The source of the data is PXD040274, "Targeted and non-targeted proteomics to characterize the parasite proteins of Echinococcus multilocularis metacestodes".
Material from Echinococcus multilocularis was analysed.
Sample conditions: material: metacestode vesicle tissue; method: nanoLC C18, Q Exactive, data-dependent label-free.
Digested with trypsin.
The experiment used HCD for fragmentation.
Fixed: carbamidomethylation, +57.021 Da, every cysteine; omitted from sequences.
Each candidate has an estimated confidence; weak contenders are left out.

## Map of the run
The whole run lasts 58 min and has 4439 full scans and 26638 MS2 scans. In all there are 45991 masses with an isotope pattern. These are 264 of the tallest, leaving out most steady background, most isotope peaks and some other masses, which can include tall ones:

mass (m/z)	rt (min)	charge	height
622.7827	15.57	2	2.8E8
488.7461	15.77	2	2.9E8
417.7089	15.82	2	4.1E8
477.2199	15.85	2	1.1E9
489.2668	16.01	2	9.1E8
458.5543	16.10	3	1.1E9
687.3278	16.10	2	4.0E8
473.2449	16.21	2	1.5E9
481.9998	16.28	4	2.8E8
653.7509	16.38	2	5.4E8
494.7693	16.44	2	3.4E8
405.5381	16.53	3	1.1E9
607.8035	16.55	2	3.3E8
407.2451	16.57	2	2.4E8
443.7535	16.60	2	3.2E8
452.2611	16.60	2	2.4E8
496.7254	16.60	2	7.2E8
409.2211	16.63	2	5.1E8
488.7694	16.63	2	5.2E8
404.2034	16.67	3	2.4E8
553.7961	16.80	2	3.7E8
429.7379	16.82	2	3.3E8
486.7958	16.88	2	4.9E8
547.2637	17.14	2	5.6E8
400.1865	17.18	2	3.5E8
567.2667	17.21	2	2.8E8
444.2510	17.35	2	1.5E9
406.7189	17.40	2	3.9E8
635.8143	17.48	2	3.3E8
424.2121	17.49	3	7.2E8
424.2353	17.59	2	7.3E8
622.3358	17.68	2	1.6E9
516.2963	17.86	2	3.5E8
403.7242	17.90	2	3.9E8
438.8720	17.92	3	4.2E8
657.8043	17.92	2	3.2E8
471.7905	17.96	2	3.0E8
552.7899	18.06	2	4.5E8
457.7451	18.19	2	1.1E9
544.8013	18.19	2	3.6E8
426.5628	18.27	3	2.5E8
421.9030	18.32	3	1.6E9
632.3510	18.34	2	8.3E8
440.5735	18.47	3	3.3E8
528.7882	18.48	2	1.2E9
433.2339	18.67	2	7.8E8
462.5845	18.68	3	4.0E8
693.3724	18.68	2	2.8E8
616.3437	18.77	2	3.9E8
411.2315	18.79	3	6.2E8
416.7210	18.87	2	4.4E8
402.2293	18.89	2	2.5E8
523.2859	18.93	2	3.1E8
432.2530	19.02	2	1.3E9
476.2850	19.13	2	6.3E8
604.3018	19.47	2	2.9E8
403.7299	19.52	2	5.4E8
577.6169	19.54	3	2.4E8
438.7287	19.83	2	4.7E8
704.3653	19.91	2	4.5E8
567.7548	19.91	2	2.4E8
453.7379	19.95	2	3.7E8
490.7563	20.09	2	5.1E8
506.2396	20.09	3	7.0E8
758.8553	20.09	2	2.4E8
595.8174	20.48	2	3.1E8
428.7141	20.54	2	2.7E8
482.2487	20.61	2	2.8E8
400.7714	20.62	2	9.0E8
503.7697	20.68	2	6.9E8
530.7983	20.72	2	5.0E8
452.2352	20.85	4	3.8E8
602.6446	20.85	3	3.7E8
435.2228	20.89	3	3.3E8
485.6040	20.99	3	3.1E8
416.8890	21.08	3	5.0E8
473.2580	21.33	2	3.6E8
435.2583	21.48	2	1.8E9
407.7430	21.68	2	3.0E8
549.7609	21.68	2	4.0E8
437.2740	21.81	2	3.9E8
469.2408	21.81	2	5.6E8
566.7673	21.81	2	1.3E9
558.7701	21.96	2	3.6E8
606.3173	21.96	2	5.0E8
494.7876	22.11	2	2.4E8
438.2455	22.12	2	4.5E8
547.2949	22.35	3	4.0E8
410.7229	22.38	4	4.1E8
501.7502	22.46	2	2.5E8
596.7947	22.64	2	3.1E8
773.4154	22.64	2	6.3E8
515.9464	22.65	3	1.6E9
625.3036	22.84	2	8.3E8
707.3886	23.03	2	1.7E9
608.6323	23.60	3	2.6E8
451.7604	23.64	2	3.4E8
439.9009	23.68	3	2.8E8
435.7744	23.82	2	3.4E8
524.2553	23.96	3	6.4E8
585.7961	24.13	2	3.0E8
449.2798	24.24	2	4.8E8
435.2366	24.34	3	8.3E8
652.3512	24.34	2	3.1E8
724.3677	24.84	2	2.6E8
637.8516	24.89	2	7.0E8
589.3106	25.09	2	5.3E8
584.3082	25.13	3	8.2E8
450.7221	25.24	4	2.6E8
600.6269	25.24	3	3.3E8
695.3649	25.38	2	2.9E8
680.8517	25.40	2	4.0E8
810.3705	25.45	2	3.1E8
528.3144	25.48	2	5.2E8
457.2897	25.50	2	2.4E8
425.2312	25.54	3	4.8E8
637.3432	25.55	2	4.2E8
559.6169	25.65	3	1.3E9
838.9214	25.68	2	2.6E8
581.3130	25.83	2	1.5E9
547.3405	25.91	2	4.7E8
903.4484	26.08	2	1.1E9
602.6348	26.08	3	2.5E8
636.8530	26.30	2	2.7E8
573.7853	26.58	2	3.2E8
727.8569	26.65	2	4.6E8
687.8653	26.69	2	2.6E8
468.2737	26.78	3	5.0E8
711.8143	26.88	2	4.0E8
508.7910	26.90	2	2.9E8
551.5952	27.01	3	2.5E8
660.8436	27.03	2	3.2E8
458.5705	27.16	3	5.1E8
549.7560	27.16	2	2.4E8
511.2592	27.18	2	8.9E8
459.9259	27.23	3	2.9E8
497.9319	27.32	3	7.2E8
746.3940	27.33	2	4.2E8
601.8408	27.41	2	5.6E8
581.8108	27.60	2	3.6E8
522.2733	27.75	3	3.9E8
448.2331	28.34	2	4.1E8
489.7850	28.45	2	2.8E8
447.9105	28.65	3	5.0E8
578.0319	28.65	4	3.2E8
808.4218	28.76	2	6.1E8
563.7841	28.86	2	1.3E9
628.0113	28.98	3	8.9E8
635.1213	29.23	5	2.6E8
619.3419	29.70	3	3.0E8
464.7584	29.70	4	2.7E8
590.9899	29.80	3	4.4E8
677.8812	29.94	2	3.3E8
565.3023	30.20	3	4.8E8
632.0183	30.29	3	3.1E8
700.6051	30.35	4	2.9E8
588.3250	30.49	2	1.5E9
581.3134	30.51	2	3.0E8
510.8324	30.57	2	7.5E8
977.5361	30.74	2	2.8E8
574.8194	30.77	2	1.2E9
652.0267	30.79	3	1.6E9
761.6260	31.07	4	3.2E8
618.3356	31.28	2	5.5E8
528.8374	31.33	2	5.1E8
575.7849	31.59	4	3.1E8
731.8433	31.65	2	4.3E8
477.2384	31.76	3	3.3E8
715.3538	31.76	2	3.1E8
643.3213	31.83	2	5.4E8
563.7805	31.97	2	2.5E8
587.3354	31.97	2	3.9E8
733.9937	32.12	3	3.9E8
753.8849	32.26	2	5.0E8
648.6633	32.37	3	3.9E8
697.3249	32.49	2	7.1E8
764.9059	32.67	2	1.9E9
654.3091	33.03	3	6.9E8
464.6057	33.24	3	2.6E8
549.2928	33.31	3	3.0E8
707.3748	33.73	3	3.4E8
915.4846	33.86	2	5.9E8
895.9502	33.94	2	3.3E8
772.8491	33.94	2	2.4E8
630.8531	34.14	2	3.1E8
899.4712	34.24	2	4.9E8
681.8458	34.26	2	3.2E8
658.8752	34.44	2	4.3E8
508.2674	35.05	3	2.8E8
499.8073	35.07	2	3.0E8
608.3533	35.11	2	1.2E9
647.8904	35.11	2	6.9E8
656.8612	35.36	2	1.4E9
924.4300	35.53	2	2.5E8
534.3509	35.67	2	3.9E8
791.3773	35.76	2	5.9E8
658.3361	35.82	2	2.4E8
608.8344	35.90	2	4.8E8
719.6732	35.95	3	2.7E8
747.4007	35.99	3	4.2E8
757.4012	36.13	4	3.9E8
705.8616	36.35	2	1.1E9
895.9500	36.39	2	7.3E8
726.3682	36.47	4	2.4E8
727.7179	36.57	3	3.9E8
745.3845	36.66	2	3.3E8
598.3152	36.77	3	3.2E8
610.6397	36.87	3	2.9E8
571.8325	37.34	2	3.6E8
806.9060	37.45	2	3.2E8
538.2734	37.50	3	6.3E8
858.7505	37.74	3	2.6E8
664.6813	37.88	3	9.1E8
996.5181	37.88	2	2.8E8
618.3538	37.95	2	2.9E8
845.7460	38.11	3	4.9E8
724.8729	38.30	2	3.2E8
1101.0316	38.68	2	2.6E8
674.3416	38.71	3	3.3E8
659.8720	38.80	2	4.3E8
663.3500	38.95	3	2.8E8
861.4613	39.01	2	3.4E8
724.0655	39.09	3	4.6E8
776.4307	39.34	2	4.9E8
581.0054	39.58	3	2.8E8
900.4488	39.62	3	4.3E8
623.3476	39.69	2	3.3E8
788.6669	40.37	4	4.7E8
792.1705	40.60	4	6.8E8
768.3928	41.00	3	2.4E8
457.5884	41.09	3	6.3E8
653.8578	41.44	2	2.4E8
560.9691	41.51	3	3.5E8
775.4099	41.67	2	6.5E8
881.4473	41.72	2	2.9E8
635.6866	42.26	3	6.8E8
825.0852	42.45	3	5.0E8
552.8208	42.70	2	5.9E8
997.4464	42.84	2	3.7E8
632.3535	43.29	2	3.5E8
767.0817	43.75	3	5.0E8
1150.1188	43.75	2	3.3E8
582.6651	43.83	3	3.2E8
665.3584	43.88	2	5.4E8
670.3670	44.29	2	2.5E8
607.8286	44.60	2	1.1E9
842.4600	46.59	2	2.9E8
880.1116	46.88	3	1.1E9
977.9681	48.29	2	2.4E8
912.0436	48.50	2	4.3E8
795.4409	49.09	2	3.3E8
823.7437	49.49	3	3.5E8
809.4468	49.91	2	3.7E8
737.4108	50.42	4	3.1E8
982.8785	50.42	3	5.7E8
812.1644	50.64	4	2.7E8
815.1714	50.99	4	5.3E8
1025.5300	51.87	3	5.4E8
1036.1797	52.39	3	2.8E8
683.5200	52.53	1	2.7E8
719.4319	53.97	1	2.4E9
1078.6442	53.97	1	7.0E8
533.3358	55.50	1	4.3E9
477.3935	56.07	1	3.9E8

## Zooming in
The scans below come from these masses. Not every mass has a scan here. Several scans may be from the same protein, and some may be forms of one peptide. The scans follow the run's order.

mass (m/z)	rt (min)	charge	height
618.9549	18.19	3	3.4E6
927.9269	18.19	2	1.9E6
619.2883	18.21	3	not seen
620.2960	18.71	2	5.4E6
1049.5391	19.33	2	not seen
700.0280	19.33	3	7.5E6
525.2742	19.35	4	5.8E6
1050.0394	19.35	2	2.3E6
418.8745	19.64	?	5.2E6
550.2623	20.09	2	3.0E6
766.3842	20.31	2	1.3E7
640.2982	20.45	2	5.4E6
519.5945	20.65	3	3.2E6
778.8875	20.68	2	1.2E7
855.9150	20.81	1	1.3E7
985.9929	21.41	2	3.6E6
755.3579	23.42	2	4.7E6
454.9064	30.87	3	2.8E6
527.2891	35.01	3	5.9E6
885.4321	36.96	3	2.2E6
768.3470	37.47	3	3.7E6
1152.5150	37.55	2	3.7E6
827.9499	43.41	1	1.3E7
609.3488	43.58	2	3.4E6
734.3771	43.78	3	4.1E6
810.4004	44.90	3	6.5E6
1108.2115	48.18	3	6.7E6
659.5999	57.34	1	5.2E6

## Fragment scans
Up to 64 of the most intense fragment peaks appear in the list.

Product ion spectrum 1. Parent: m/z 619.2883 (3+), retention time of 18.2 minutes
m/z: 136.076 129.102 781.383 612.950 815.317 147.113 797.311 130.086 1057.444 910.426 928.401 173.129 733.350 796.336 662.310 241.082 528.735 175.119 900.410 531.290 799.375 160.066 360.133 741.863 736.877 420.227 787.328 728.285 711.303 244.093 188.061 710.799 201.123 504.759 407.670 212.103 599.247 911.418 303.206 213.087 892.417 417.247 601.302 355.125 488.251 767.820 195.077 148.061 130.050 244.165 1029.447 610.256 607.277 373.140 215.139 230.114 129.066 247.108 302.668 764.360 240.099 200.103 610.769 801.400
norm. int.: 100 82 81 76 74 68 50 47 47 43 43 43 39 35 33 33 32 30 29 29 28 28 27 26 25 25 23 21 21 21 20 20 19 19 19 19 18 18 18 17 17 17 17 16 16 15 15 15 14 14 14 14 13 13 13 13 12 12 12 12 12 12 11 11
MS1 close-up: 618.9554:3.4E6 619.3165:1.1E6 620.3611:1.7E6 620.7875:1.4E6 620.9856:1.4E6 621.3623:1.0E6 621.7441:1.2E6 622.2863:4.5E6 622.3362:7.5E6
Peptide: QEDSRESLEYSNNGVK picked at isotope +1
Probability correct: 99%
Could also be: none found
Source protein: Translocation associated membrane protein (EmuJ_000999100, A0A068YCH4)
Annotated peaks: 129.102 = y1-H2O, 130.086 = y1-NH3, 136.076 = immonium Y, 147.113 = y1, 173.129 = SL-CO internal, 201.123 = SL internal, 230.114 = a2, 240.099 = b2-H2O, 241.082 = b2-NH3, 303.206 = y3, 355.125 = b3-H2O, 373.140 = b3, 407.670 = b7-H2O 2+, 417.247 = y4, 528.735 = b9-H2O 2+, 531.290 = y5, 599.247 = b5-NH3, 601.302 = y6-NH3, 610.256 = b10-H2O 2+, 612.950 = precursor-H2O 3+, 710.799 = b12-H2O 2+, 711.303 = b12-NH3 2+, 728.285 = b6-NH3, 733.350 = y13-NH3 2+, 741.863 = y13 2+, 764.360 = y7-NH3, 767.820 = b13-H2O 2+, 781.383 = y7, 796.336 = b14-H2O 2+, 799.375 = y14 2+, 815.317 = b7-NH3, 892.417 = y8-H2O, 910.426 = y8, 928.401 = b8-NH3, 1057.444 = b9-NH3

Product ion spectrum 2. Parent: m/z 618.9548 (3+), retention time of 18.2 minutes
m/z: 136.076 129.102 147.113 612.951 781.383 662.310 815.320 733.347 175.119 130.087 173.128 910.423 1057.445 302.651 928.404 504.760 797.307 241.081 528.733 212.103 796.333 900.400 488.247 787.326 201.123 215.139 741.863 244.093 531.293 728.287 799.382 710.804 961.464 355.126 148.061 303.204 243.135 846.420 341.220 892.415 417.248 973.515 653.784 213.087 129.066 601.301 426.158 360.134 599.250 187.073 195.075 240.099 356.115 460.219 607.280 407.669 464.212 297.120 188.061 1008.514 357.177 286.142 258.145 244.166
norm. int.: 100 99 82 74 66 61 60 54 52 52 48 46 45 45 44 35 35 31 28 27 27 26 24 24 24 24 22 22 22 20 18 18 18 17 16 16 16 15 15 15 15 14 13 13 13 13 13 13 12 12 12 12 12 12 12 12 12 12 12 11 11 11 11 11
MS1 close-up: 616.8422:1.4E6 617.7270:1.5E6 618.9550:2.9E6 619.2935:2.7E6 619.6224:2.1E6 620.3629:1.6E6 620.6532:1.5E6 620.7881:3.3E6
Peptide: QEDSRESLEYSNNGVK
Probability correct: 99%
Could also be: none found
Source protein: Translocation associated membrane protein (EmuJ_000999100, A0A068YCH4)
Annotated peaks: 129.102 = y1-H2O, 130.087 = y1-NH3, 136.076 = immonium Y, 147.113 = y1, 173.128 = SL-CO internal, 201.123 = SL internal, 215.139 = LE-CO internal, 240.099 = b2-H2O, 241.081 = b2-NH3, 243.135 = LE internal, 303.204 = y3, 355.126 = b3-H2O, 356.115 = b3-NH3, 407.669 = b7-H2O 2+, 417.248 = y4, 460.219 = SRES internal, 464.212 = b8-H2O 2+, 528.733 = b9-H2O 2+, 531.293 = y5, 599.250 = b5-NH3, 601.301 = y6-NH3, 612.951 = precursor-H2O 3+, 653.784 = b11-H2O 2+, 710.804 = b12-H2O 2+, 728.287 = b6-NH3, 733.347 = y13-NH3 2+, 741.863 = y13 2+, 781.383 = y7, 796.333 = b14-H2O 2+, 799.382 = y14 2+, 815.320 = b7-NH3, 892.415 = y8-H2O, 910.423 = y8, 928.404 = b8-NH3, 1057.445 = b9-NH3

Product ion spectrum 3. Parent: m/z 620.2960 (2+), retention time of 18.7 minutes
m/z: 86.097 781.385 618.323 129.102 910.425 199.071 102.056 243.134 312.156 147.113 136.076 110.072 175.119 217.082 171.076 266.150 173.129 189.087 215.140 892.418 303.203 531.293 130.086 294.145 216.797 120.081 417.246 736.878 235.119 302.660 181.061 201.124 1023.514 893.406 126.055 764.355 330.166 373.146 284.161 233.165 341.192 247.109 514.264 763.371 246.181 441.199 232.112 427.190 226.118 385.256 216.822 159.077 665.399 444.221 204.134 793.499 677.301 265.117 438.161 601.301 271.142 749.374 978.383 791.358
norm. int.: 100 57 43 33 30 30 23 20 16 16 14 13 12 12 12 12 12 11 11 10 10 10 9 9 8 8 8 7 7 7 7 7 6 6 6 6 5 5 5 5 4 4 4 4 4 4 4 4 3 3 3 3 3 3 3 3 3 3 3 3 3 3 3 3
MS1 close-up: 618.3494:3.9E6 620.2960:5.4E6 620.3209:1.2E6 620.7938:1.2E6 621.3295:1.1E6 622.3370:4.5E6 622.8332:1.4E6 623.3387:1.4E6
Relative to scan 2, the neutral mass is about 615.27 Da lighter. Shared peaks include scan 2's y1, y3, y4, y5, y7 and y8.
Peptide: ESLEYSNNGVK
Probability correct: 99%
Could also be: none found
Source protein: Translocation associated membrane protein (EmuJ_000999100, A0A068YCH4)
Annotated peaks: 86.097 = immonium L/I, 102.056 = a1, 129.102 = y1-H2O, 130.086 = y1-NH3, 136.076 = immonium Y, 147.113 = y1, 173.129 = SL-CO internal, 189.087 = a2, 199.071 = b2-H2O, 201.124 = SL internal, 215.140 = LE-CO internal, 217.082 = b2, 243.134 = LE internal, 246.181 = y2, 266.150 = y5 2+, 271.142 = NGV internal, 303.203 = y3, 312.156 = b3-H2O, 330.166 = b3, 373.146 = SNNG internal, 417.246 = y4, 441.199 = b4-H2O, 514.264 = y5-NH3, 531.293 = y5, 601.301 = y6-NH3, 618.323 = y6, 763.371 = y7-H2O, 764.355 = y7-NH3, 781.385 = y7, 892.418 = y8-H2O, 893.406 = y8-NH3, 910.425 = y8, 1023.514 = y9

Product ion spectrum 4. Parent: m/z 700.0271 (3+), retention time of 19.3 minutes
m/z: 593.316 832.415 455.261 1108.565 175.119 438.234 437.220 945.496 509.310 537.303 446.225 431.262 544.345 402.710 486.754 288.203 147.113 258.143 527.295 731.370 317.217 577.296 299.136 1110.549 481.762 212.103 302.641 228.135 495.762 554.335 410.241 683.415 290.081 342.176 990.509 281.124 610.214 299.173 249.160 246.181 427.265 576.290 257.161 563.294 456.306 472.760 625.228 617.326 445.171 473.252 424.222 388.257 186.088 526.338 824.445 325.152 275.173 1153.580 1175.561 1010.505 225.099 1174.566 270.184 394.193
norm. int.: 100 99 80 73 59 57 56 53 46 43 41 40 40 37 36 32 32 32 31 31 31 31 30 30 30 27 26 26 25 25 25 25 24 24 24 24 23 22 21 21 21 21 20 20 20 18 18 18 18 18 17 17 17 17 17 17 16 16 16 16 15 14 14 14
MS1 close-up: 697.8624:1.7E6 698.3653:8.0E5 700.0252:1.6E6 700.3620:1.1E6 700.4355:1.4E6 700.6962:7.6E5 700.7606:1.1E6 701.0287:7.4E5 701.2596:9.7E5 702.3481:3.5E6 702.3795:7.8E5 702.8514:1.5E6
Peptide: KAQQHPNSVYITNNDLQK
Probability correct: 99%
Could also be: none found
Source protein: Translocation associated membrane protein (EmuJ_000999100, A0A068YCH4)
Annotated peaks: 147.113 = y1, 212.103 = PN internal, 257.161 = y2-H2O, 258.143 = y2-NH3, 275.173 = y2, 281.124 = PNS-H2O internal, 299.136 = PNS internal, 388.257 = y3, 394.193 = b7-NH3 2+, 402.710 = b7 2+, 437.220 = b8-H2O 2+, 445.171 = TNND internal, 446.225 = b8 2+, 473.252 = y8 2+, 486.754 = b9-H2O 2+, 495.762 = b9 2+, 576.290 = b5-NH3, 577.296 = b10 2+, 593.316 = b5, 617.326 = y5, 731.370 = y6, 832.415 = y7, 945.496 = y8, 990.509 = b9, 1108.565 = y9, 1153.580 = b10

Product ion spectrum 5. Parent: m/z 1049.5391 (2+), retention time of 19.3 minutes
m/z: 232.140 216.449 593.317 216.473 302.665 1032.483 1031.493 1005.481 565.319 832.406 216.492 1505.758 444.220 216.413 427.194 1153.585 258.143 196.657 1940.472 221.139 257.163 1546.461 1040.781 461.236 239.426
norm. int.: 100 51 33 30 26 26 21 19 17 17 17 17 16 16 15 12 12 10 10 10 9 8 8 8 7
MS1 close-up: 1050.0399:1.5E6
Same neutral mass as scan 4, at another charge and at about the same time. The peaks in common include scan 4's b5, b10 and y7.
Peptide: KAQQHPNSVYITNNDLQK
Probability correct: 60%
Could also be: other (40%)
Source protein: Translocation associated membrane protein (EmuJ_000999100, A0A068YCH4), if the peptide is right
Annotated peaks: 257.163 = y2-H2O, 258.143 = y2-NH3, 565.319 = a5, 593.317 = b5, 832.406 = y7, 1153.585 = b10, 1505.758 = y13

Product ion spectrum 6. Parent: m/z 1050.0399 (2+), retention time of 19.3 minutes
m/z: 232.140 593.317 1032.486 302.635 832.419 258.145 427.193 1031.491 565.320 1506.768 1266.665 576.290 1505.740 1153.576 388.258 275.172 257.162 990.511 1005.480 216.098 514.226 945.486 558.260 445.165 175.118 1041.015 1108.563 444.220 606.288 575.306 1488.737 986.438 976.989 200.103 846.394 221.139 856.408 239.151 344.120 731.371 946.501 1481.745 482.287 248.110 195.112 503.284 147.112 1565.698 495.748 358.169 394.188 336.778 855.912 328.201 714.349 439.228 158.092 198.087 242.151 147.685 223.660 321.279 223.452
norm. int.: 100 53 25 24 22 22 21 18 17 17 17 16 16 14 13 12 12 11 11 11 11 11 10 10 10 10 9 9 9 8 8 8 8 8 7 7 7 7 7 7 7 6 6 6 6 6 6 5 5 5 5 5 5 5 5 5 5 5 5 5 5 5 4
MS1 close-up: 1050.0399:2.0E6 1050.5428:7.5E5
Peptide: KAQQHPNSVYITNNDLQK picked at isotope +1
Probability correct: 99%
Could also be: none found
Source protein: Translocation associated membrane protein (EmuJ_000999100, A0A068YCH4)
Annotated peaks: 147.112 = y1, 257.162 = y2-H2O, 258.145 = y2-NH3, 275.172 = y2, 328.201 = b3, 344.120 = NND internal, 388.258 = y3, 439.228 = b4-NH3, 445.165 = TNND internal, 503.284 = y4, 565.320 = a5, 575.306 = b5-H2O, 576.290 = b5-NH3, 593.317 = b5, 714.349 = y6-NH3, 731.371 = y6, 832.419 = y7, 855.912 = b15 2+, 856.408 = b15 2+ 13C, 945.486 = y8, 976.989 = y17-NH3 2+, 990.511 = b9, 1041.015 = precursor-NH3 2+, 1108.563 = y9, 1153.576 = b10, 1266.665 = b11, 1481.745 = b13, 1488.737 = y13-NH3, 1505.740 = y13

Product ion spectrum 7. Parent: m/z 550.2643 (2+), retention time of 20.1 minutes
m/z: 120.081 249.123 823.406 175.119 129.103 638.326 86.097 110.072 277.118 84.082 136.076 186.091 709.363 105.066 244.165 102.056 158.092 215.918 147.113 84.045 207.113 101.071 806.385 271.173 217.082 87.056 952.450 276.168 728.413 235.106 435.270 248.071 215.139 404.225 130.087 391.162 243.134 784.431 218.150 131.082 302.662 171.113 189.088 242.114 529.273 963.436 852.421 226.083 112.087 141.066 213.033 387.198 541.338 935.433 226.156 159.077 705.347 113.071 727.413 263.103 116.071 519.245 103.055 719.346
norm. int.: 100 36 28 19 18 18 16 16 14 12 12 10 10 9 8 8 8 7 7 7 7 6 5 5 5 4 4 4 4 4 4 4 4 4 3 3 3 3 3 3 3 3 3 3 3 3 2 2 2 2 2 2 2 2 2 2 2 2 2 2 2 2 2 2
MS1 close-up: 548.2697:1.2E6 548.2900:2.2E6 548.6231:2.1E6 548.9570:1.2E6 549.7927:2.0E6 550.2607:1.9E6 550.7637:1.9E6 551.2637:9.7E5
Peptide: FENASFQTR
Probability correct: 99%
Could also be: none found
Source protein: dTMP kinase (EmuJ_000756200, A0A068YCS8)
Annotated peaks: 84.045 = immonium E-H2O, 87.056 = immonium N, 101.071 = immonium Q, 102.056 = immonium E, 112.087 = immonium R-NH3, 120.081 = immonium F, 131.082 = AS-CO internal, 141.066 = AS-H2O internal, 158.092 = y1-NH3, 159.077 = AS internal, 175.119 = y1, 207.113 = SF-CO internal, 235.106 = SF internal, 249.123 = a2, 276.168 = y2, 277.118 = b2, 387.198 = y3-NH3, 391.162 = b3, 404.225 = y3, 638.326 = y5, 709.363 = y6, 806.385 = y7-NH3, 823.406 = y7, 952.450 = y8

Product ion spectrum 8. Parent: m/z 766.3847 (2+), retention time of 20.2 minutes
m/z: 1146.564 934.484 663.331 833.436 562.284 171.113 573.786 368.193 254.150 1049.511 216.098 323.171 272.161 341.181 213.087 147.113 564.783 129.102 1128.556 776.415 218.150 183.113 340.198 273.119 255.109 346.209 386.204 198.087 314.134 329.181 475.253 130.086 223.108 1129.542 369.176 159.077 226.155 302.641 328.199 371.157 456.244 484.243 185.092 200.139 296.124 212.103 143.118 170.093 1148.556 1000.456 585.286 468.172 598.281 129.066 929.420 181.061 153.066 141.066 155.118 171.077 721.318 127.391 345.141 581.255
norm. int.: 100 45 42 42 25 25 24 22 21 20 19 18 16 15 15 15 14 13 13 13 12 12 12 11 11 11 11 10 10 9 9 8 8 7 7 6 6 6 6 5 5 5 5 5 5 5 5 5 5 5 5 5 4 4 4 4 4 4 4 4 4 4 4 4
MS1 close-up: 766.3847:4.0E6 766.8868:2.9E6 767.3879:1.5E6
Peptide: LGTNPDTGLTSEQAK
Probability correct: 99%
Could also be: none found
Source protein: Sodium/potassium-transporting ATPase subunit alpha (EmuJ_000342600, A0A068Y2K7)
Annotated peaks: 129.102 = y1-H2O, 130.086 = y1-NH3, 141.066 = GT-H2O internal, 143.118 = a2, 147.113 = y1, 159.077 = GT internal, 171.113 = b2, 185.092 = PD-CO internal, 198.087 = TN-H2O internal, 200.139 = y2-H2O, 212.103 = NP internal, 213.087 = PD internal, 216.098 = TN internal, 218.150 = y2, 254.150 = b3-H2O, 255.109 = GTN-H2O internal, 272.161 = b3, 273.119 = GTN internal, 296.124 = PDT-H2O internal, 314.134 = PDT internal, 328.199 = y3-H2O, 329.181 = y3-NH3, 345.141 = SEQ internal, 346.209 = y3, 368.193 = b4-H2O, 369.176 = b4-NH3, 371.157 = PDTG internal, 386.204 = b4, 475.253 = y4, 484.243 = PDTGL internal, 562.284 = y5, 564.783 = y11-H2O 2+, 573.786 = y11 2+, 581.255 = b6-NH3, 585.286 = PDTGLT internal, 598.281 = b6, 663.331 = y6, 776.415 = y7, 833.436 = y8, 934.484 = y9, 1049.511 = y10, 1128.556 = y11-H2O, 1129.542 = y11-NH3, 1146.564 = y11

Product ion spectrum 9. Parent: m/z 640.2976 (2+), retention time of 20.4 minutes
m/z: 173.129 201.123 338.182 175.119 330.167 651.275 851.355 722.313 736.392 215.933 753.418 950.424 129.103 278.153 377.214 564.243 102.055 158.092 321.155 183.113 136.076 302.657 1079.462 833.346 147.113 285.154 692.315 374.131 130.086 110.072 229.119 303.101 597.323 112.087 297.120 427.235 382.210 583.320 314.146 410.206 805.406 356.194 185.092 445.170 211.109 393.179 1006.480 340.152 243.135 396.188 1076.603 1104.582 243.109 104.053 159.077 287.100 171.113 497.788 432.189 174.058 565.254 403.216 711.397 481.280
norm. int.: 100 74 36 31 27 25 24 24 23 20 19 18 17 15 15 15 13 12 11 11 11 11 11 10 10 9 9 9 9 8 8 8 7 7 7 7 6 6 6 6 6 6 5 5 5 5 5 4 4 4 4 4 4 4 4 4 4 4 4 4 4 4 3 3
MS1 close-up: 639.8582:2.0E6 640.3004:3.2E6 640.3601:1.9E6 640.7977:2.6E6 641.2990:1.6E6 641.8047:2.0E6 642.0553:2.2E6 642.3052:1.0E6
Peptide: SLEVEASGNDMK
Probability correct: 99%
Could also be: none found
Source protein: Protein archease (EmuJ_000180400, A0A087W0C6)
Annotated peaks: 102.055 = immonium E, 104.053 = immonium M, 129.103 = y1-H2O, 130.086 = y1-NH3, 147.113 = y1, 159.077 = AS internal, 173.129 = a2, 183.113 = b2-H2O, 201.123 = b2, 211.109 = EV-H2O internal, 229.119 = EV internal, 243.135 = LE internal, 278.153 = y2, 287.100 = GND internal, 330.167 = b3, 374.131 = SGND internal, 393.179 = y3, 564.243 = y5, 651.275 = y6, 722.313 = y7, 833.346 = y8-H2O, 851.355 = y8, 950.424 = y9, 1079.462 = y10

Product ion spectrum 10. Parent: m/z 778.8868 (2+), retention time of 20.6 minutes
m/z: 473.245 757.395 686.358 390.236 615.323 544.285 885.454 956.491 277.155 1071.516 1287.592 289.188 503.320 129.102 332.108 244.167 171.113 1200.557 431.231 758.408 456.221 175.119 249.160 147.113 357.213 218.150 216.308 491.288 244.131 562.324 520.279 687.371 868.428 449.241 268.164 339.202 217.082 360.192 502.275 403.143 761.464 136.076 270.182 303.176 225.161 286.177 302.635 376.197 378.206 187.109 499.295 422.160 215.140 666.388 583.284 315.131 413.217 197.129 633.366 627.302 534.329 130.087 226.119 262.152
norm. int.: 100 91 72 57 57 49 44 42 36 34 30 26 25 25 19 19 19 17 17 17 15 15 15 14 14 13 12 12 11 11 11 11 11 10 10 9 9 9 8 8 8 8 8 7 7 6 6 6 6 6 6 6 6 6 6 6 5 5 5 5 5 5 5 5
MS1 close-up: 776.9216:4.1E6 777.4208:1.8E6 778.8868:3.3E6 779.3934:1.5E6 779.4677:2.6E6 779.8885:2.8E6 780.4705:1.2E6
Peptide: IGVSEDAQAAAAPGGSR
Probability correct: 99%
Could also be: none found
Source protein: Mitochondrial import receptor subunit tom34 (EmuJ_000887500, A0A068Y8X6)
Annotated peaks: 171.113 = b2, 175.119 = y1, 187.109 = VS internal, 217.082 = SE internal, 226.119 = APG internal, 244.131 = GVS internal, 262.152 = y2, 270.182 = b3, 315.131 = DAQ internal, 332.108 = SED internal, 339.202 = b4-H2O, 357.213 = b4, 376.197 = y4, 456.221 = y5-NH3, 473.245 = y5, 544.285 = y6, 615.323 = y7, 686.358 = y8, 757.395 = y9, 868.428 = y10-NH3, 885.454 = y10, 956.491 = y11, 1071.516 = y12, 1200.557 = y13, 1287.592 = y14

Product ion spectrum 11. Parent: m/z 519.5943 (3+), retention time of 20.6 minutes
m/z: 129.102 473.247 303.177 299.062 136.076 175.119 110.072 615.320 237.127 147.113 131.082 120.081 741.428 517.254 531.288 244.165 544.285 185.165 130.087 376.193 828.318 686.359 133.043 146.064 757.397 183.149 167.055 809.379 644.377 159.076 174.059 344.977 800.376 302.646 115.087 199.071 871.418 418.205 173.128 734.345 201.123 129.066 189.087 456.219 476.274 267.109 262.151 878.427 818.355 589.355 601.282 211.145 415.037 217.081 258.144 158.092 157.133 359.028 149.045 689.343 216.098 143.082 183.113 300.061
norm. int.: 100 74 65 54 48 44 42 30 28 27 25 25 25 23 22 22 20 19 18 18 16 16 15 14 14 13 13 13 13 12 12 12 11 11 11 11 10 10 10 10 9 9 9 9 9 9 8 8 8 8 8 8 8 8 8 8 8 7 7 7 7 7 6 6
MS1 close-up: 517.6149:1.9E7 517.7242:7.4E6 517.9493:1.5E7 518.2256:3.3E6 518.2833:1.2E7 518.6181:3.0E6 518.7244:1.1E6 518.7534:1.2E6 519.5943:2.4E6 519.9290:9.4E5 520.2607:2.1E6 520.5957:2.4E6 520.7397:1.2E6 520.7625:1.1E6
The same neutral mass as scan 10, in a different charge state and at about the same time. Recurring here: that scan's y1, y2, y4, y5, y6, y7, y8 and y9.
Peptide: IGVSEDAQAAAAPGGSR
Probability correct: 99%
Could also be: none found
Source protein: Mitochondrial import receptor subunit tom34 (EmuJ_000887500, A0A068Y8X6)
Annotated peaks: 158.092 = y1-NH3, 175.119 = y1, 237.127 = y5 2+, 262.151 = y2, 376.193 = y4, 456.219 = y5-NH3, 473.247 = y5, 544.285 = y6, 601.282 = b6, 615.320 = y7, 686.359 = y8, 757.397 = y9, 800.376 = b8, 871.418 = b9

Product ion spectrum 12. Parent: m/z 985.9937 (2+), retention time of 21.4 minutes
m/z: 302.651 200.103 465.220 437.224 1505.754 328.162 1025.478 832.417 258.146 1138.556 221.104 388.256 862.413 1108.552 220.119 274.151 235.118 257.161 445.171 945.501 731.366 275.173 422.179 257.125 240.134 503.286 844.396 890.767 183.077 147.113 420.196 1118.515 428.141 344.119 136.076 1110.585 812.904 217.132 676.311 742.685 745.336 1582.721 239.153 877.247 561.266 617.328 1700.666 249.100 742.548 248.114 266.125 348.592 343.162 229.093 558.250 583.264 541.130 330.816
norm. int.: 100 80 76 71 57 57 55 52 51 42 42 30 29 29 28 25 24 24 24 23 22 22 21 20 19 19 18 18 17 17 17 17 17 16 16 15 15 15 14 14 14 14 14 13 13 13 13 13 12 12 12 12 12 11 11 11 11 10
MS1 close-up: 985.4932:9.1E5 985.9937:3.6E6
Peptide: AQQHPNSVYITNNDLQK picked at isotope +1
Probability correct: 99%
Could also be: none found
Source protein: Translocation associated membrane protein (EmuJ_000999100, A0A068YCH4)
Annotated peaks: 136.076 = immonium Y, 147.113 = y1, 183.077 = b2-NH3, 200.103 = b2, 229.093 = NN internal, 235.118 = HP internal, 257.125 = QQ internal, 257.161 = y2-H2O, 258.146 = y2-NH3, 266.125 = QH internal, 275.173 = y2, 328.162 = b3, 343.162 = NDL internal, 344.119 = NND internal, 388.256 = y3, 437.224 = a4, 445.171 = TNND internal, 465.220 = b4, 503.286 = y4, 561.266 = b10-NH3 2+, 617.328 = y5, 676.311 = b6, 731.366 = y6, 745.336 = b7-H2O, 812.904 = y14-H2O 2+, 832.417 = y7, 844.396 = b8-H2O, 862.413 = b8, 945.501 = y8, 1025.478 = b9, 1108.552 = y9, 1138.556 = b10, 1505.754 = y13, 1582.721 = b14

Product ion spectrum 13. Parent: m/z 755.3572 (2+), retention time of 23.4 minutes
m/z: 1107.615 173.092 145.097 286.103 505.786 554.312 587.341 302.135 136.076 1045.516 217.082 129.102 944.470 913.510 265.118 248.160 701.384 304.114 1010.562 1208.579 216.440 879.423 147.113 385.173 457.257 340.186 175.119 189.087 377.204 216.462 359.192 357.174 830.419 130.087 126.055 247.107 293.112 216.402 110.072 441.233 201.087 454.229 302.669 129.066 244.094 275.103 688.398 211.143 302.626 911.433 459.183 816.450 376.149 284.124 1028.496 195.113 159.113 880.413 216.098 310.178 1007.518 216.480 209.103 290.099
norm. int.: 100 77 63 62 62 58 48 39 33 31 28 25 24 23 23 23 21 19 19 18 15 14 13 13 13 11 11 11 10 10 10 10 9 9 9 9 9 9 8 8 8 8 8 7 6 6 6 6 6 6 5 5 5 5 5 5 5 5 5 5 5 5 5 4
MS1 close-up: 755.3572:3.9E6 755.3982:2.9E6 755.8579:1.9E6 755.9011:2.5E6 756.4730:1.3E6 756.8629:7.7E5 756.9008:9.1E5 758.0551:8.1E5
Peptide: TAEYTNENPLETK
Probability correct: 99%
Could also be: none found
Source protein: Sodium/potassium-transporting ATPase subunit alpha (EmuJ_000342600, A0A068Y2K7)
Annotated peaks: 129.102 = y1-H2O, 130.087 = y1-NH3, 136.076 = immonium Y, 145.097 = a2, 147.113 = y1, 173.092 = b2, 248.160 = y2, 284.124 = b3-H2O, 302.135 = b3, 340.186 = PLE internal, 359.192 = y3-H2O, 377.204 = y3, 441.233 = PLET internal, 454.229 = ENPL internal, 459.183 = TNEN internal, 587.341 = y5, 701.384 = y6, 830.419 = y7, 944.470 = y8, 1028.496 = y9-NH3, 1045.516 = y9, 1208.579 = y10
Likely co-fragmented peptide: SESVPPPQTTTLPR (2+), giving 175.119 = y1, 217.082 = b2, 304.114 = b3, 688.398 = y6, 913.510 = y8, 1010.562 = y9, 1107.615 = y10

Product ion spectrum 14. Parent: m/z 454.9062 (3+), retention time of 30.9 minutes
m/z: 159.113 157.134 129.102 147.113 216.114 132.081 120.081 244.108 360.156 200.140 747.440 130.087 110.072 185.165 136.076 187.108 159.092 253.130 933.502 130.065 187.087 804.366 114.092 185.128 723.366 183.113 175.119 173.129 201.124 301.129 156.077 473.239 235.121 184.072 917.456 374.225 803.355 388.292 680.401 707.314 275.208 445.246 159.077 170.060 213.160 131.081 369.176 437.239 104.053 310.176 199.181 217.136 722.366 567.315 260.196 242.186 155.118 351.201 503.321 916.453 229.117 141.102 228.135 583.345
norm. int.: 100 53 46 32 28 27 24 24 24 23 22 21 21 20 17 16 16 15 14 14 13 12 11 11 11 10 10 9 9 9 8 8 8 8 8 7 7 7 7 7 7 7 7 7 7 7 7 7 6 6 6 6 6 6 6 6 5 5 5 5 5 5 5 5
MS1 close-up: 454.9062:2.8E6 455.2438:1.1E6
Peptide: SVGWGEPFDLKK
Probability correct: 99%
Could also be: none found
Source protein: Protein archease (EmuJ_000180400, A0A087W0C6)
Annotated peaks: 120.081 = immonium F, 129.102 = y1-H2O, 130.087 = y1-NH3, 147.113 = y1, 159.092 = immonium W, 159.113 = a2, 187.108 = b2, 275.208 = y2, 301.129 = GWG internal, 360.156 = PFD internal, 374.225 = y6 2+, 388.292 = y3, 473.239 = PFDL internal, 503.321 = y4, 747.440 = y6, 933.502 = y8

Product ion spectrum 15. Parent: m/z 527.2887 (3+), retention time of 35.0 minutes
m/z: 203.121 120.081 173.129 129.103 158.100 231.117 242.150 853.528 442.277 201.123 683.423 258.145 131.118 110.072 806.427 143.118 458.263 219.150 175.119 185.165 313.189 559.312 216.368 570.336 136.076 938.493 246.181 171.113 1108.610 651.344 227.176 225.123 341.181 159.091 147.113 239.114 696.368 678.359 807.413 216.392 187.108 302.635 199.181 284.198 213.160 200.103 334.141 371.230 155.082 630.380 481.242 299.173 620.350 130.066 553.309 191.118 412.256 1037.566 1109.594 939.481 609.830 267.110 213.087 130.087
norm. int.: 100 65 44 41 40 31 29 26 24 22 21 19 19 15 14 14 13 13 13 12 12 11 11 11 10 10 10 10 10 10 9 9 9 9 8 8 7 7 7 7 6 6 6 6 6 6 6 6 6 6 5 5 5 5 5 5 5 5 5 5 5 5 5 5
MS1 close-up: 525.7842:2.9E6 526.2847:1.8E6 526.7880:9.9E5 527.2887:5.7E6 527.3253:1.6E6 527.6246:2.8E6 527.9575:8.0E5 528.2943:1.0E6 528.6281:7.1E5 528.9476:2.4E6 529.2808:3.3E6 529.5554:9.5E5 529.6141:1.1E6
Peptide: MVLQAVLEHTPDKV
Probability correct: 99%
Could also be: none found
Source protein: dTMP kinase (EmuJ_000756200, A0A068YCS8)
Annotated peaks: 110.072 = immonium H, 203.121 = a2, 231.117 = b2, 246.181 = y2, 284.198 = AVL internal, 299.173 = QAV internal, 313.189 = LQA internal, 341.181 = PDK internal, 412.256 = VLQA internal, 458.263 = y4, 481.242 = LEHT internal, 559.312 = y5, 609.830 = y11-H2O 2+, 678.359 = y6-H2O, 696.368 = y6, 807.413 = y7-H2O, 938.493 = y8, 1037.566 = y9, 1108.610 = y10

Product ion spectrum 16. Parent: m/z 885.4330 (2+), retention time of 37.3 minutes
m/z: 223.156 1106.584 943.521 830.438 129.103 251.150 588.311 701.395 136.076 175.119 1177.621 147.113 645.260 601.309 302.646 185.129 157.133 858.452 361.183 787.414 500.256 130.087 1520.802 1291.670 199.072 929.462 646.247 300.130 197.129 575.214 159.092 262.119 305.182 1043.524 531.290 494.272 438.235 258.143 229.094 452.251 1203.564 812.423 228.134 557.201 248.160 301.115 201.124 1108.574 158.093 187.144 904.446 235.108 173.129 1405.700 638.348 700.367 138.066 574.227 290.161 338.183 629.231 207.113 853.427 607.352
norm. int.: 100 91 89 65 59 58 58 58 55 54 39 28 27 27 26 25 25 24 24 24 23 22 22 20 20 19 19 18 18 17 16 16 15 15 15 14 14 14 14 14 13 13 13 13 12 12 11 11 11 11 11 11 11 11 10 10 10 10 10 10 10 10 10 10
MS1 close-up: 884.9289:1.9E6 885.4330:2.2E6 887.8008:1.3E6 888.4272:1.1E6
Peptide: ESFNNAYLELGGIGER picked at isotope +1
Probability correct: 99%
Could also be: none found
Source protein: Sodium/potassium-transporting ATPase subunit alpha (EmuJ_000342600, A0A068Y2K7)
Annotated peaks: 136.076 = immonium Y, 158.093 = y1-NH3, 175.119 = y1, 199.072 = b2-H2O, 207.113 = SF-CO internal, 228.134 = LGG internal, 229.094 = NN internal, 235.108 = SF internal, 262.119 = FN internal, 300.130 = NNA internal, 361.183 = y3, 531.290 = y5, 574.227 = b5-H2O, 575.214 = b5-NH3, 588.311 = y6, 645.260 = b6-H2O, 646.247 = b6-NH3, 701.395 = y7, 812.423 = y8-H2O, 830.438 = y8, 943.521 = y9, 1106.584 = y10, 1177.621 = y11, 1291.670 = y12, 1405.700 = y13

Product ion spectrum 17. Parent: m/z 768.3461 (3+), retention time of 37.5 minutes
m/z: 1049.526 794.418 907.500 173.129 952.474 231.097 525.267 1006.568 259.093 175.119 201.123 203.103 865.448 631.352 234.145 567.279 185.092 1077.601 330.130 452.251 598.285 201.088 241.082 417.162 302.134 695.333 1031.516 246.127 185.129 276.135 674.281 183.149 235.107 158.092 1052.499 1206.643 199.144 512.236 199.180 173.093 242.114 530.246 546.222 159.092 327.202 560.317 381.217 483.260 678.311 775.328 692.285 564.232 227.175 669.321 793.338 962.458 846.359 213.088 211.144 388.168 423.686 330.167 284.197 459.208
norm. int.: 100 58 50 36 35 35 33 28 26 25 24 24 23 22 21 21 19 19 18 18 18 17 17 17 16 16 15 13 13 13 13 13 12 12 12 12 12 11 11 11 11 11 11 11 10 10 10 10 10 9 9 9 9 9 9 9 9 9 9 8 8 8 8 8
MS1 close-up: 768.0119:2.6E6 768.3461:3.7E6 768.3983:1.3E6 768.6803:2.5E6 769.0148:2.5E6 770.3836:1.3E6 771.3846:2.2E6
Peptide: TEADFQTAEEMPSGLQDAFSK picked at isotope +1
Probability correct: 99%
Could also be: none found
Source protein: Mitochondrial import receptor subunit tom34 (EmuJ_000887500, A0A068Y8X6)
Annotated peaks: 173.093 = TA internal, 185.092 = PS internal, 201.088 = EA internal, 203.103 = a2, 213.088 = b2-H2O, 231.097 = b2, 234.145 = y2, 235.107 = FS internal, 241.082 = EE-H2O internal, 242.114 = PSG internal, 259.093 = EE internal, 276.135 = FQ internal, 302.134 = b3, 330.130 = AEE internal, 381.217 = y3, 417.162 = b4, 452.251 = y4, 483.260 = PSGLQ internal, 525.267 = y10 2+, 546.222 = b5-H2O, 564.232 = b5, 567.279 = y5, 598.285 = PSGLQD internal, 674.281 = b6-H2O, 678.311 = y6-NH3, 692.285 = b6, 695.333 = y6, 775.328 = b7-H2O, 793.338 = b7, 846.359 = b8-H2O, 865.448 = y8, 952.474 = y9, 1031.516 = y10-H2O, 1049.526 = y10

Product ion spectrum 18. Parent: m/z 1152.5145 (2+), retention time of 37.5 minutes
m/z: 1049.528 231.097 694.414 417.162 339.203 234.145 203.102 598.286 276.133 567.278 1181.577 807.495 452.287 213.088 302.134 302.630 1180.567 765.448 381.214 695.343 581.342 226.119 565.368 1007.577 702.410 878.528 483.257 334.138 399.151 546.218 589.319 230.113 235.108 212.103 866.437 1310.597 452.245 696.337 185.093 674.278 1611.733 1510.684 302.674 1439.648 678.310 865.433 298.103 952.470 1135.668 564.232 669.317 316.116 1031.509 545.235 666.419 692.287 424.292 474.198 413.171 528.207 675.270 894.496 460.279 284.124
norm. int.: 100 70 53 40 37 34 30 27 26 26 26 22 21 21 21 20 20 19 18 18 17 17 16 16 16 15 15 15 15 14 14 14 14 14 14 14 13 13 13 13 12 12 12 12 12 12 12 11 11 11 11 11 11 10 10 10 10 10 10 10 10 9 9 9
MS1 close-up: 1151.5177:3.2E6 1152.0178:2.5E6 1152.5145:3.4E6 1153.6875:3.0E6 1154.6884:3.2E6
Peptide: TEADFQTAEEMPSGLQDAFSK picked at isotope +2
Probability correct: 99%
Could also be: none found
Source protein: Mitochondrial import receptor subunit tom34 (EmuJ_000887500, A0A068Y8X6)
Annotated peaks: 185.093 = PS internal, 203.102 = a2, 212.103 = QT-H2O internal, 213.088 = b2-H2O, 230.113 = QT internal, 231.097 = b2, 234.145 = y2, 235.108 = FS internal, 276.133 = FQ internal, 284.124 = b3-H2O, 298.103 = EAD-H2O internal, 302.134 = b3, 316.116 = EAD internal, 334.138 = ADF internal, 381.214 = y3, 399.151 = b4-H2O, 417.162 = b4, 452.245 = y4, 483.257 = PSGLQ internal, 546.218 = b5-H2O, 564.232 = b5, 567.278 = y5, 598.286 = PSGLQD internal, 674.278 = b6-H2O, 675.270 = b6-NH3, 678.310 = y6-NH3, 692.287 = b6, 695.343 = y6, 865.433 = y8, 866.437 = y8 13C, 952.470 = y9, 1031.509 = y10-H2O, 1049.528 = y10, 1180.567 = y11, 1181.577 = y11 13C

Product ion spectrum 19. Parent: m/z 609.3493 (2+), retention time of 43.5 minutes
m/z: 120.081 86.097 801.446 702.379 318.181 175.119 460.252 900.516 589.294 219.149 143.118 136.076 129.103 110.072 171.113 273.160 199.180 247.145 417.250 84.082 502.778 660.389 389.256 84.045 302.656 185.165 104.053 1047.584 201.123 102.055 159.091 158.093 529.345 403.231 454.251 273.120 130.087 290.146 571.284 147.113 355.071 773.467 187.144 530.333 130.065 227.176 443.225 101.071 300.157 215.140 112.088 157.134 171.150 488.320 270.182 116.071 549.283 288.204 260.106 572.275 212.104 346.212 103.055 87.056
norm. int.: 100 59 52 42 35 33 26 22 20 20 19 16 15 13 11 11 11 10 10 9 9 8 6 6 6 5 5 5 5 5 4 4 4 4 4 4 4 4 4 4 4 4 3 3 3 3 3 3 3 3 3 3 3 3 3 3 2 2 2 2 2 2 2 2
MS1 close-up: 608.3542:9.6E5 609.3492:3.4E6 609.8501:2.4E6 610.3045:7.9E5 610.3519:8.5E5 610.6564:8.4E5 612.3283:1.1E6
Peptide: GLFVVLEGLDR
Probability correct: 99%
Could also be: none found
Source protein: dTMP kinase (EmuJ_000756200, A0A068YCS8)
Annotated peaks: 84.045 = immonium E-H2O, 86.097 = immonium L/I, 102.055 = immonium E, 112.088 = immonium R-NH3, 120.081 = immonium F, 143.118 = a2, 158.093 = y1-NH3, 171.113 = b2, 175.119 = y1, 219.149 = FV-CO internal, 247.145 = FV internal, 273.120 = y2-NH3, 290.146 = y2, 300.157 = LEG internal, 318.181 = b3, 346.212 = FVV internal, 389.256 = a4, 403.231 = y3, 417.250 = b4, 443.225 = y4-NH3, 460.252 = y4, 571.284 = y5-H2O, 589.294 = y5, 702.379 = y6, 801.446 = y7, 900.516 = y8, 1047.584 = y9

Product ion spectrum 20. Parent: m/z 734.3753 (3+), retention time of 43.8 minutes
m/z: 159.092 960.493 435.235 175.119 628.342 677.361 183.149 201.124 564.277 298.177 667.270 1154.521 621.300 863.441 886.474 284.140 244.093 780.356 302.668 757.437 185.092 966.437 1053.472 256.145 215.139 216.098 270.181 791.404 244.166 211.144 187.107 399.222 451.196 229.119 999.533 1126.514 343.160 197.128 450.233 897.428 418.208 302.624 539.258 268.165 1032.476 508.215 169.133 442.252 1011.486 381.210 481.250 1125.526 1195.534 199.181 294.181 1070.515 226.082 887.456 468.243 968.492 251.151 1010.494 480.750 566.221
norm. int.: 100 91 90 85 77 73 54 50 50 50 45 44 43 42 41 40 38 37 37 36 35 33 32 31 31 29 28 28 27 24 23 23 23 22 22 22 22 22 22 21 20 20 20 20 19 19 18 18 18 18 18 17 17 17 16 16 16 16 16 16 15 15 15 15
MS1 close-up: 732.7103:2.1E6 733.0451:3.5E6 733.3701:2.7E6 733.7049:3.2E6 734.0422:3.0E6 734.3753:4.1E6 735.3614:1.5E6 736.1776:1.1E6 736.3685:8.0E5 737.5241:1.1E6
Peptide: unassigned

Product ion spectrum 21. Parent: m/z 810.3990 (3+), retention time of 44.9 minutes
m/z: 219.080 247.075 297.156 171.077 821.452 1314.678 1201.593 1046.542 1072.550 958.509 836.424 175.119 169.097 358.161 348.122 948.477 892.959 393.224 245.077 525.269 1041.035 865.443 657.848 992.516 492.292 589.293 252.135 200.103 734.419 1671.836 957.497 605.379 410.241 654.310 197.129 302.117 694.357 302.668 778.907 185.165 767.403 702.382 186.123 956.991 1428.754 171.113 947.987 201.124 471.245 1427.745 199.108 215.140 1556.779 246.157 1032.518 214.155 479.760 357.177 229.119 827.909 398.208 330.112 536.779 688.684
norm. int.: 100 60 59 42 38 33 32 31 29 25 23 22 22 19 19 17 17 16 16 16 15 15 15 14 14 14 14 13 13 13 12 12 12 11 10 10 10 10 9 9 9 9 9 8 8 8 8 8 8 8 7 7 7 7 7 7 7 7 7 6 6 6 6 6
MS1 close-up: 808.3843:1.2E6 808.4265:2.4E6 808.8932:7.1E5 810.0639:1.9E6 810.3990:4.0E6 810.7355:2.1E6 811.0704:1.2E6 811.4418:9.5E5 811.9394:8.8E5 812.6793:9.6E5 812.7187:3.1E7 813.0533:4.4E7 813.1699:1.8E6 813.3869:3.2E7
Peptide: DMTPAQIDEILENHSEIVFAR picked at isotope +1
Probability correct: 99%
Could also be: none found
Source protein: Sodium/potassium-transporting ATPase subunit alpha (EmuJ_000342600, A0A068Y2K7)
Annotated peaks: 169.097 = PA internal, 171.113 = TP-CO internal, 175.119 = y1, 199.108 = TP internal, 200.103 = AQ internal, 201.124 = ID-CO internal, 219.080 = a2, 229.119 = ID internal, 245.077 = DE internal, 246.157 = y2, 247.075 = b2, 297.156 = PAQ internal, 330.112 = b3-H2O, 348.122 = b3, 357.177 = QID internal, 358.161 = IDE internal, 393.224 = y3, 410.241 = PAQI internal, 471.245 = y8-NH3 2+, 479.760 = y8 2+, 492.292 = y4, 525.269 = PAQID internal, 536.779 = y9 2+, 605.379 = y5, 654.310 = PAQIDE internal, 657.848 = y11 2+, 694.357 = y18 3+, 734.419 = y6, 778.907 = y13 2+, 821.452 = y7, 827.909 = y14-NH3 2+, 836.424 = y14 2+, 892.959 = y15 2+, 947.987 = y16-H2O 2+, 948.477 = y16-NH3 2+, 956.991 = y16 2+, 957.497 = y16 2+ 13C, 958.509 = y8, 992.516 = y17 2+, 1032.518 = y18-NH3 2+, 1041.035 = y18 2+, 1072.550 = y9, 1201.593 = y10, 1314.678 = y11, 1671.836 = y14

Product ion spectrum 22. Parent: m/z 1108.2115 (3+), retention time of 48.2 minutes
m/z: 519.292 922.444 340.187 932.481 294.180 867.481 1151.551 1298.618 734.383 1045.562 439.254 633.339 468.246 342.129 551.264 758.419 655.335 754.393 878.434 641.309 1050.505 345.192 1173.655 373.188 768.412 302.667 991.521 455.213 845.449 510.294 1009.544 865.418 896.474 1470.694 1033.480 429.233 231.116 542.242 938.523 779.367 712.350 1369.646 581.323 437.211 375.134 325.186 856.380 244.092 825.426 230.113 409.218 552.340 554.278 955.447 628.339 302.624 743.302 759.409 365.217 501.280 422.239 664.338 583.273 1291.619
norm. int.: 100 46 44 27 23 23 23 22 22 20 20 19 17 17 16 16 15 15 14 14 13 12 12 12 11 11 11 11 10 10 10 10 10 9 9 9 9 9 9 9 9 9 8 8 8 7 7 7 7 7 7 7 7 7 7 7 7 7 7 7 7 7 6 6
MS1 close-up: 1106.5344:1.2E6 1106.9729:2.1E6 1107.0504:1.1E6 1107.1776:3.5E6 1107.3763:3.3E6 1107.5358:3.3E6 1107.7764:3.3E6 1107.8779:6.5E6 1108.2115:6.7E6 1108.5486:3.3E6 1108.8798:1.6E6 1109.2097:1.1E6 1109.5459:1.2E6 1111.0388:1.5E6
Peptide: ILSDPELVAAMQDPELQTAFTQGMTNPGAFK picked at isotope +2
Probability correct: 95%
Could also be: none found
Source protein: Mitochondrial import receptor subunit tom34 (EmuJ_000887500, A0A068Y8X6)
Annotated peaks: 230.113 = QT internal, 244.092 = QD internal, 294.180 = y2, 340.187 = PEL internal, 342.129 = DPE internal, 365.217 = y3, 373.188 = VAAM internal, 375.134 = MQD internal, 422.239 = y4, 429.233 = b4, 439.254 = PELV internal, 455.213 = DPEL internal, 468.246 = PELQ internal, 510.294 = PELVA internal, 519.292 = y5, 633.339 = y6, 655.335 = b6, 734.383 = y7, 768.412 = b7, 865.418 = y8, 867.481 = b8, 922.444 = y9, 938.523 = b9, 1009.544 = b10, 1033.480 = y10-NH3, 1050.505 = y10, 1151.551 = y11, 1298.618 = y12, 1369.646 = y13, 1470.694 = y14

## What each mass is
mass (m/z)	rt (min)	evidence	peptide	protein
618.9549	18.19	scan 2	QEDSRESLEYSNNGVK	Translocation associated membrane protein (A0A068YCH4)
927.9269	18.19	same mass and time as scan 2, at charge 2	QEDSRESLEYSNNGVK	Translocation associated membrane protein (A0A068YCH4)
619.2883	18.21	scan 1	QEDSRESLEYSNNGVK picked at isotope +1	Translocation associated membrane protein (A0A068YCH4)
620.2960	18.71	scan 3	ESLEYSNNGVK	Translocation associated membrane protein (A0A068YCH4)
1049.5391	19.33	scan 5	KAQQHPNSVYITNNDLQK (uncertain)	Translocation associated membrane protein (A0A068YCH4), if the peptide is right
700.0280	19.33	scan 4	KAQQHPNSVYITNNDLQK	Translocation associated membrane protein (A0A068YCH4)
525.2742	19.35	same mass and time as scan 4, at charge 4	KAQQHPNSVYITNNDLQK	Translocation associated membrane protein (A0A068YCH4)
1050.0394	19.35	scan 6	KAQQHPNSVYITNNDLQK picked at isotope +1	Translocation associated membrane protein (A0A068YCH4)
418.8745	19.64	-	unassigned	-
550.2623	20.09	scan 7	FENASFQTR	dTMP kinase (A0A068YCS8)
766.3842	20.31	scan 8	LGTNPDTGLTSEQAK	Sodium/potassium-transporting ATPase subunit alpha (A0A068Y2K7)
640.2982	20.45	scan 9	SLEVEASGNDMK	Protein archease (A0A087W0C6)
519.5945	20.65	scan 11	IGVSEDAQAAAAPGGSR	Mitochondrial import receptor subunit tom34 (A0A068Y8X6)
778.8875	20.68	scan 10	IGVSEDAQAAAAPGGSR	Mitochondrial import receptor subunit tom34 (A0A068Y8X6)
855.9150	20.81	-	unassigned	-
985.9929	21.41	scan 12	AQQHPNSVYITNNDLQK picked at isotope +1	Translocation associated membrane protein (A0A068YCH4)
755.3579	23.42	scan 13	TAEYTNENPLETK	Sodium/potassium-transporting ATPase subunit alpha (A0A068Y2K7)
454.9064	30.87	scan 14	SVGWGEPFDLKK	Protein archease (A0A087W0C6)
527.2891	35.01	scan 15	MVLQAVLEHTPDKV	dTMP kinase (A0A068YCS8)
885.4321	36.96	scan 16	ESFNNAYLELGGIGER picked at isotope +1	Sodium/potassium-transporting ATPase subunit alpha (A0A068Y2K7)
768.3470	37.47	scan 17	TEADFQTAEEMPSGLQDAFSK picked at isotope +1	Mitochondrial import receptor subunit tom34 (A0A068Y8X6)
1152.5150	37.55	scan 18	TEADFQTAEEMPSGLQDAFSK picked at isotope +2	Mitochondrial import receptor subunit tom34 (A0A068Y8X6)
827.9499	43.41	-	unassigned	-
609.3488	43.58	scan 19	GLFVVLEGLDR	dTMP kinase (A0A068YCS8)
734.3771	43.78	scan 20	unassigned	-
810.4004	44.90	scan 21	DMTPAQIDEILENHSEIVFAR picked at isotope +1	Sodium/potassium-transporting ATPase subunit alpha (A0A068Y2K7)
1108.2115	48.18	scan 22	ILSDPELVAAMQDPELQTAFTQGMTNPGAFK picked at isotope +2	Mitochondrial import receptor subunit tom34 (A0A068Y8X6)
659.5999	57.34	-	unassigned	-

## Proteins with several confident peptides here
- Scans 1, 2, 3, 4, 6 and 12: 4 peptides of Translocation associated membrane protein (EmuJ_000999100, A0A068YCH4). These scans cover residues 319-336 and 347-362 of its 369 residues. Scan 5 may belong here too.
- Scans 7, 15 and 19: 3 peptides of dTMP kinase (EmuJ_000756200, A0A068YCS8). These scans cover residues 93-103, 243-251 and 292-305 of its 305 residues.
- Scans 8, 13, 16 and 21: 4 peptides of Sodium/potassium-transporting ATPase subunit alpha (EmuJ_000342600, A0A068Y2K7). These scans cover residues 58-72, 231-243, 538-553 and 674-694 of its 1026 residues.
- Scans 9 and 14: 2 peptides of Protein archease (EmuJ_000180400, A0A087W0C6). These scans cover residues 98-109 and 148-159 of its 191 residues.
- Scans 10, 11, 17, 18 and 22: 3 peptides of Mitochondrial import receptor subunit tom34 (EmuJ_000887500, A0A068Y8X6). These scans cover residues 265-316 and 335-351 of its 398 residues.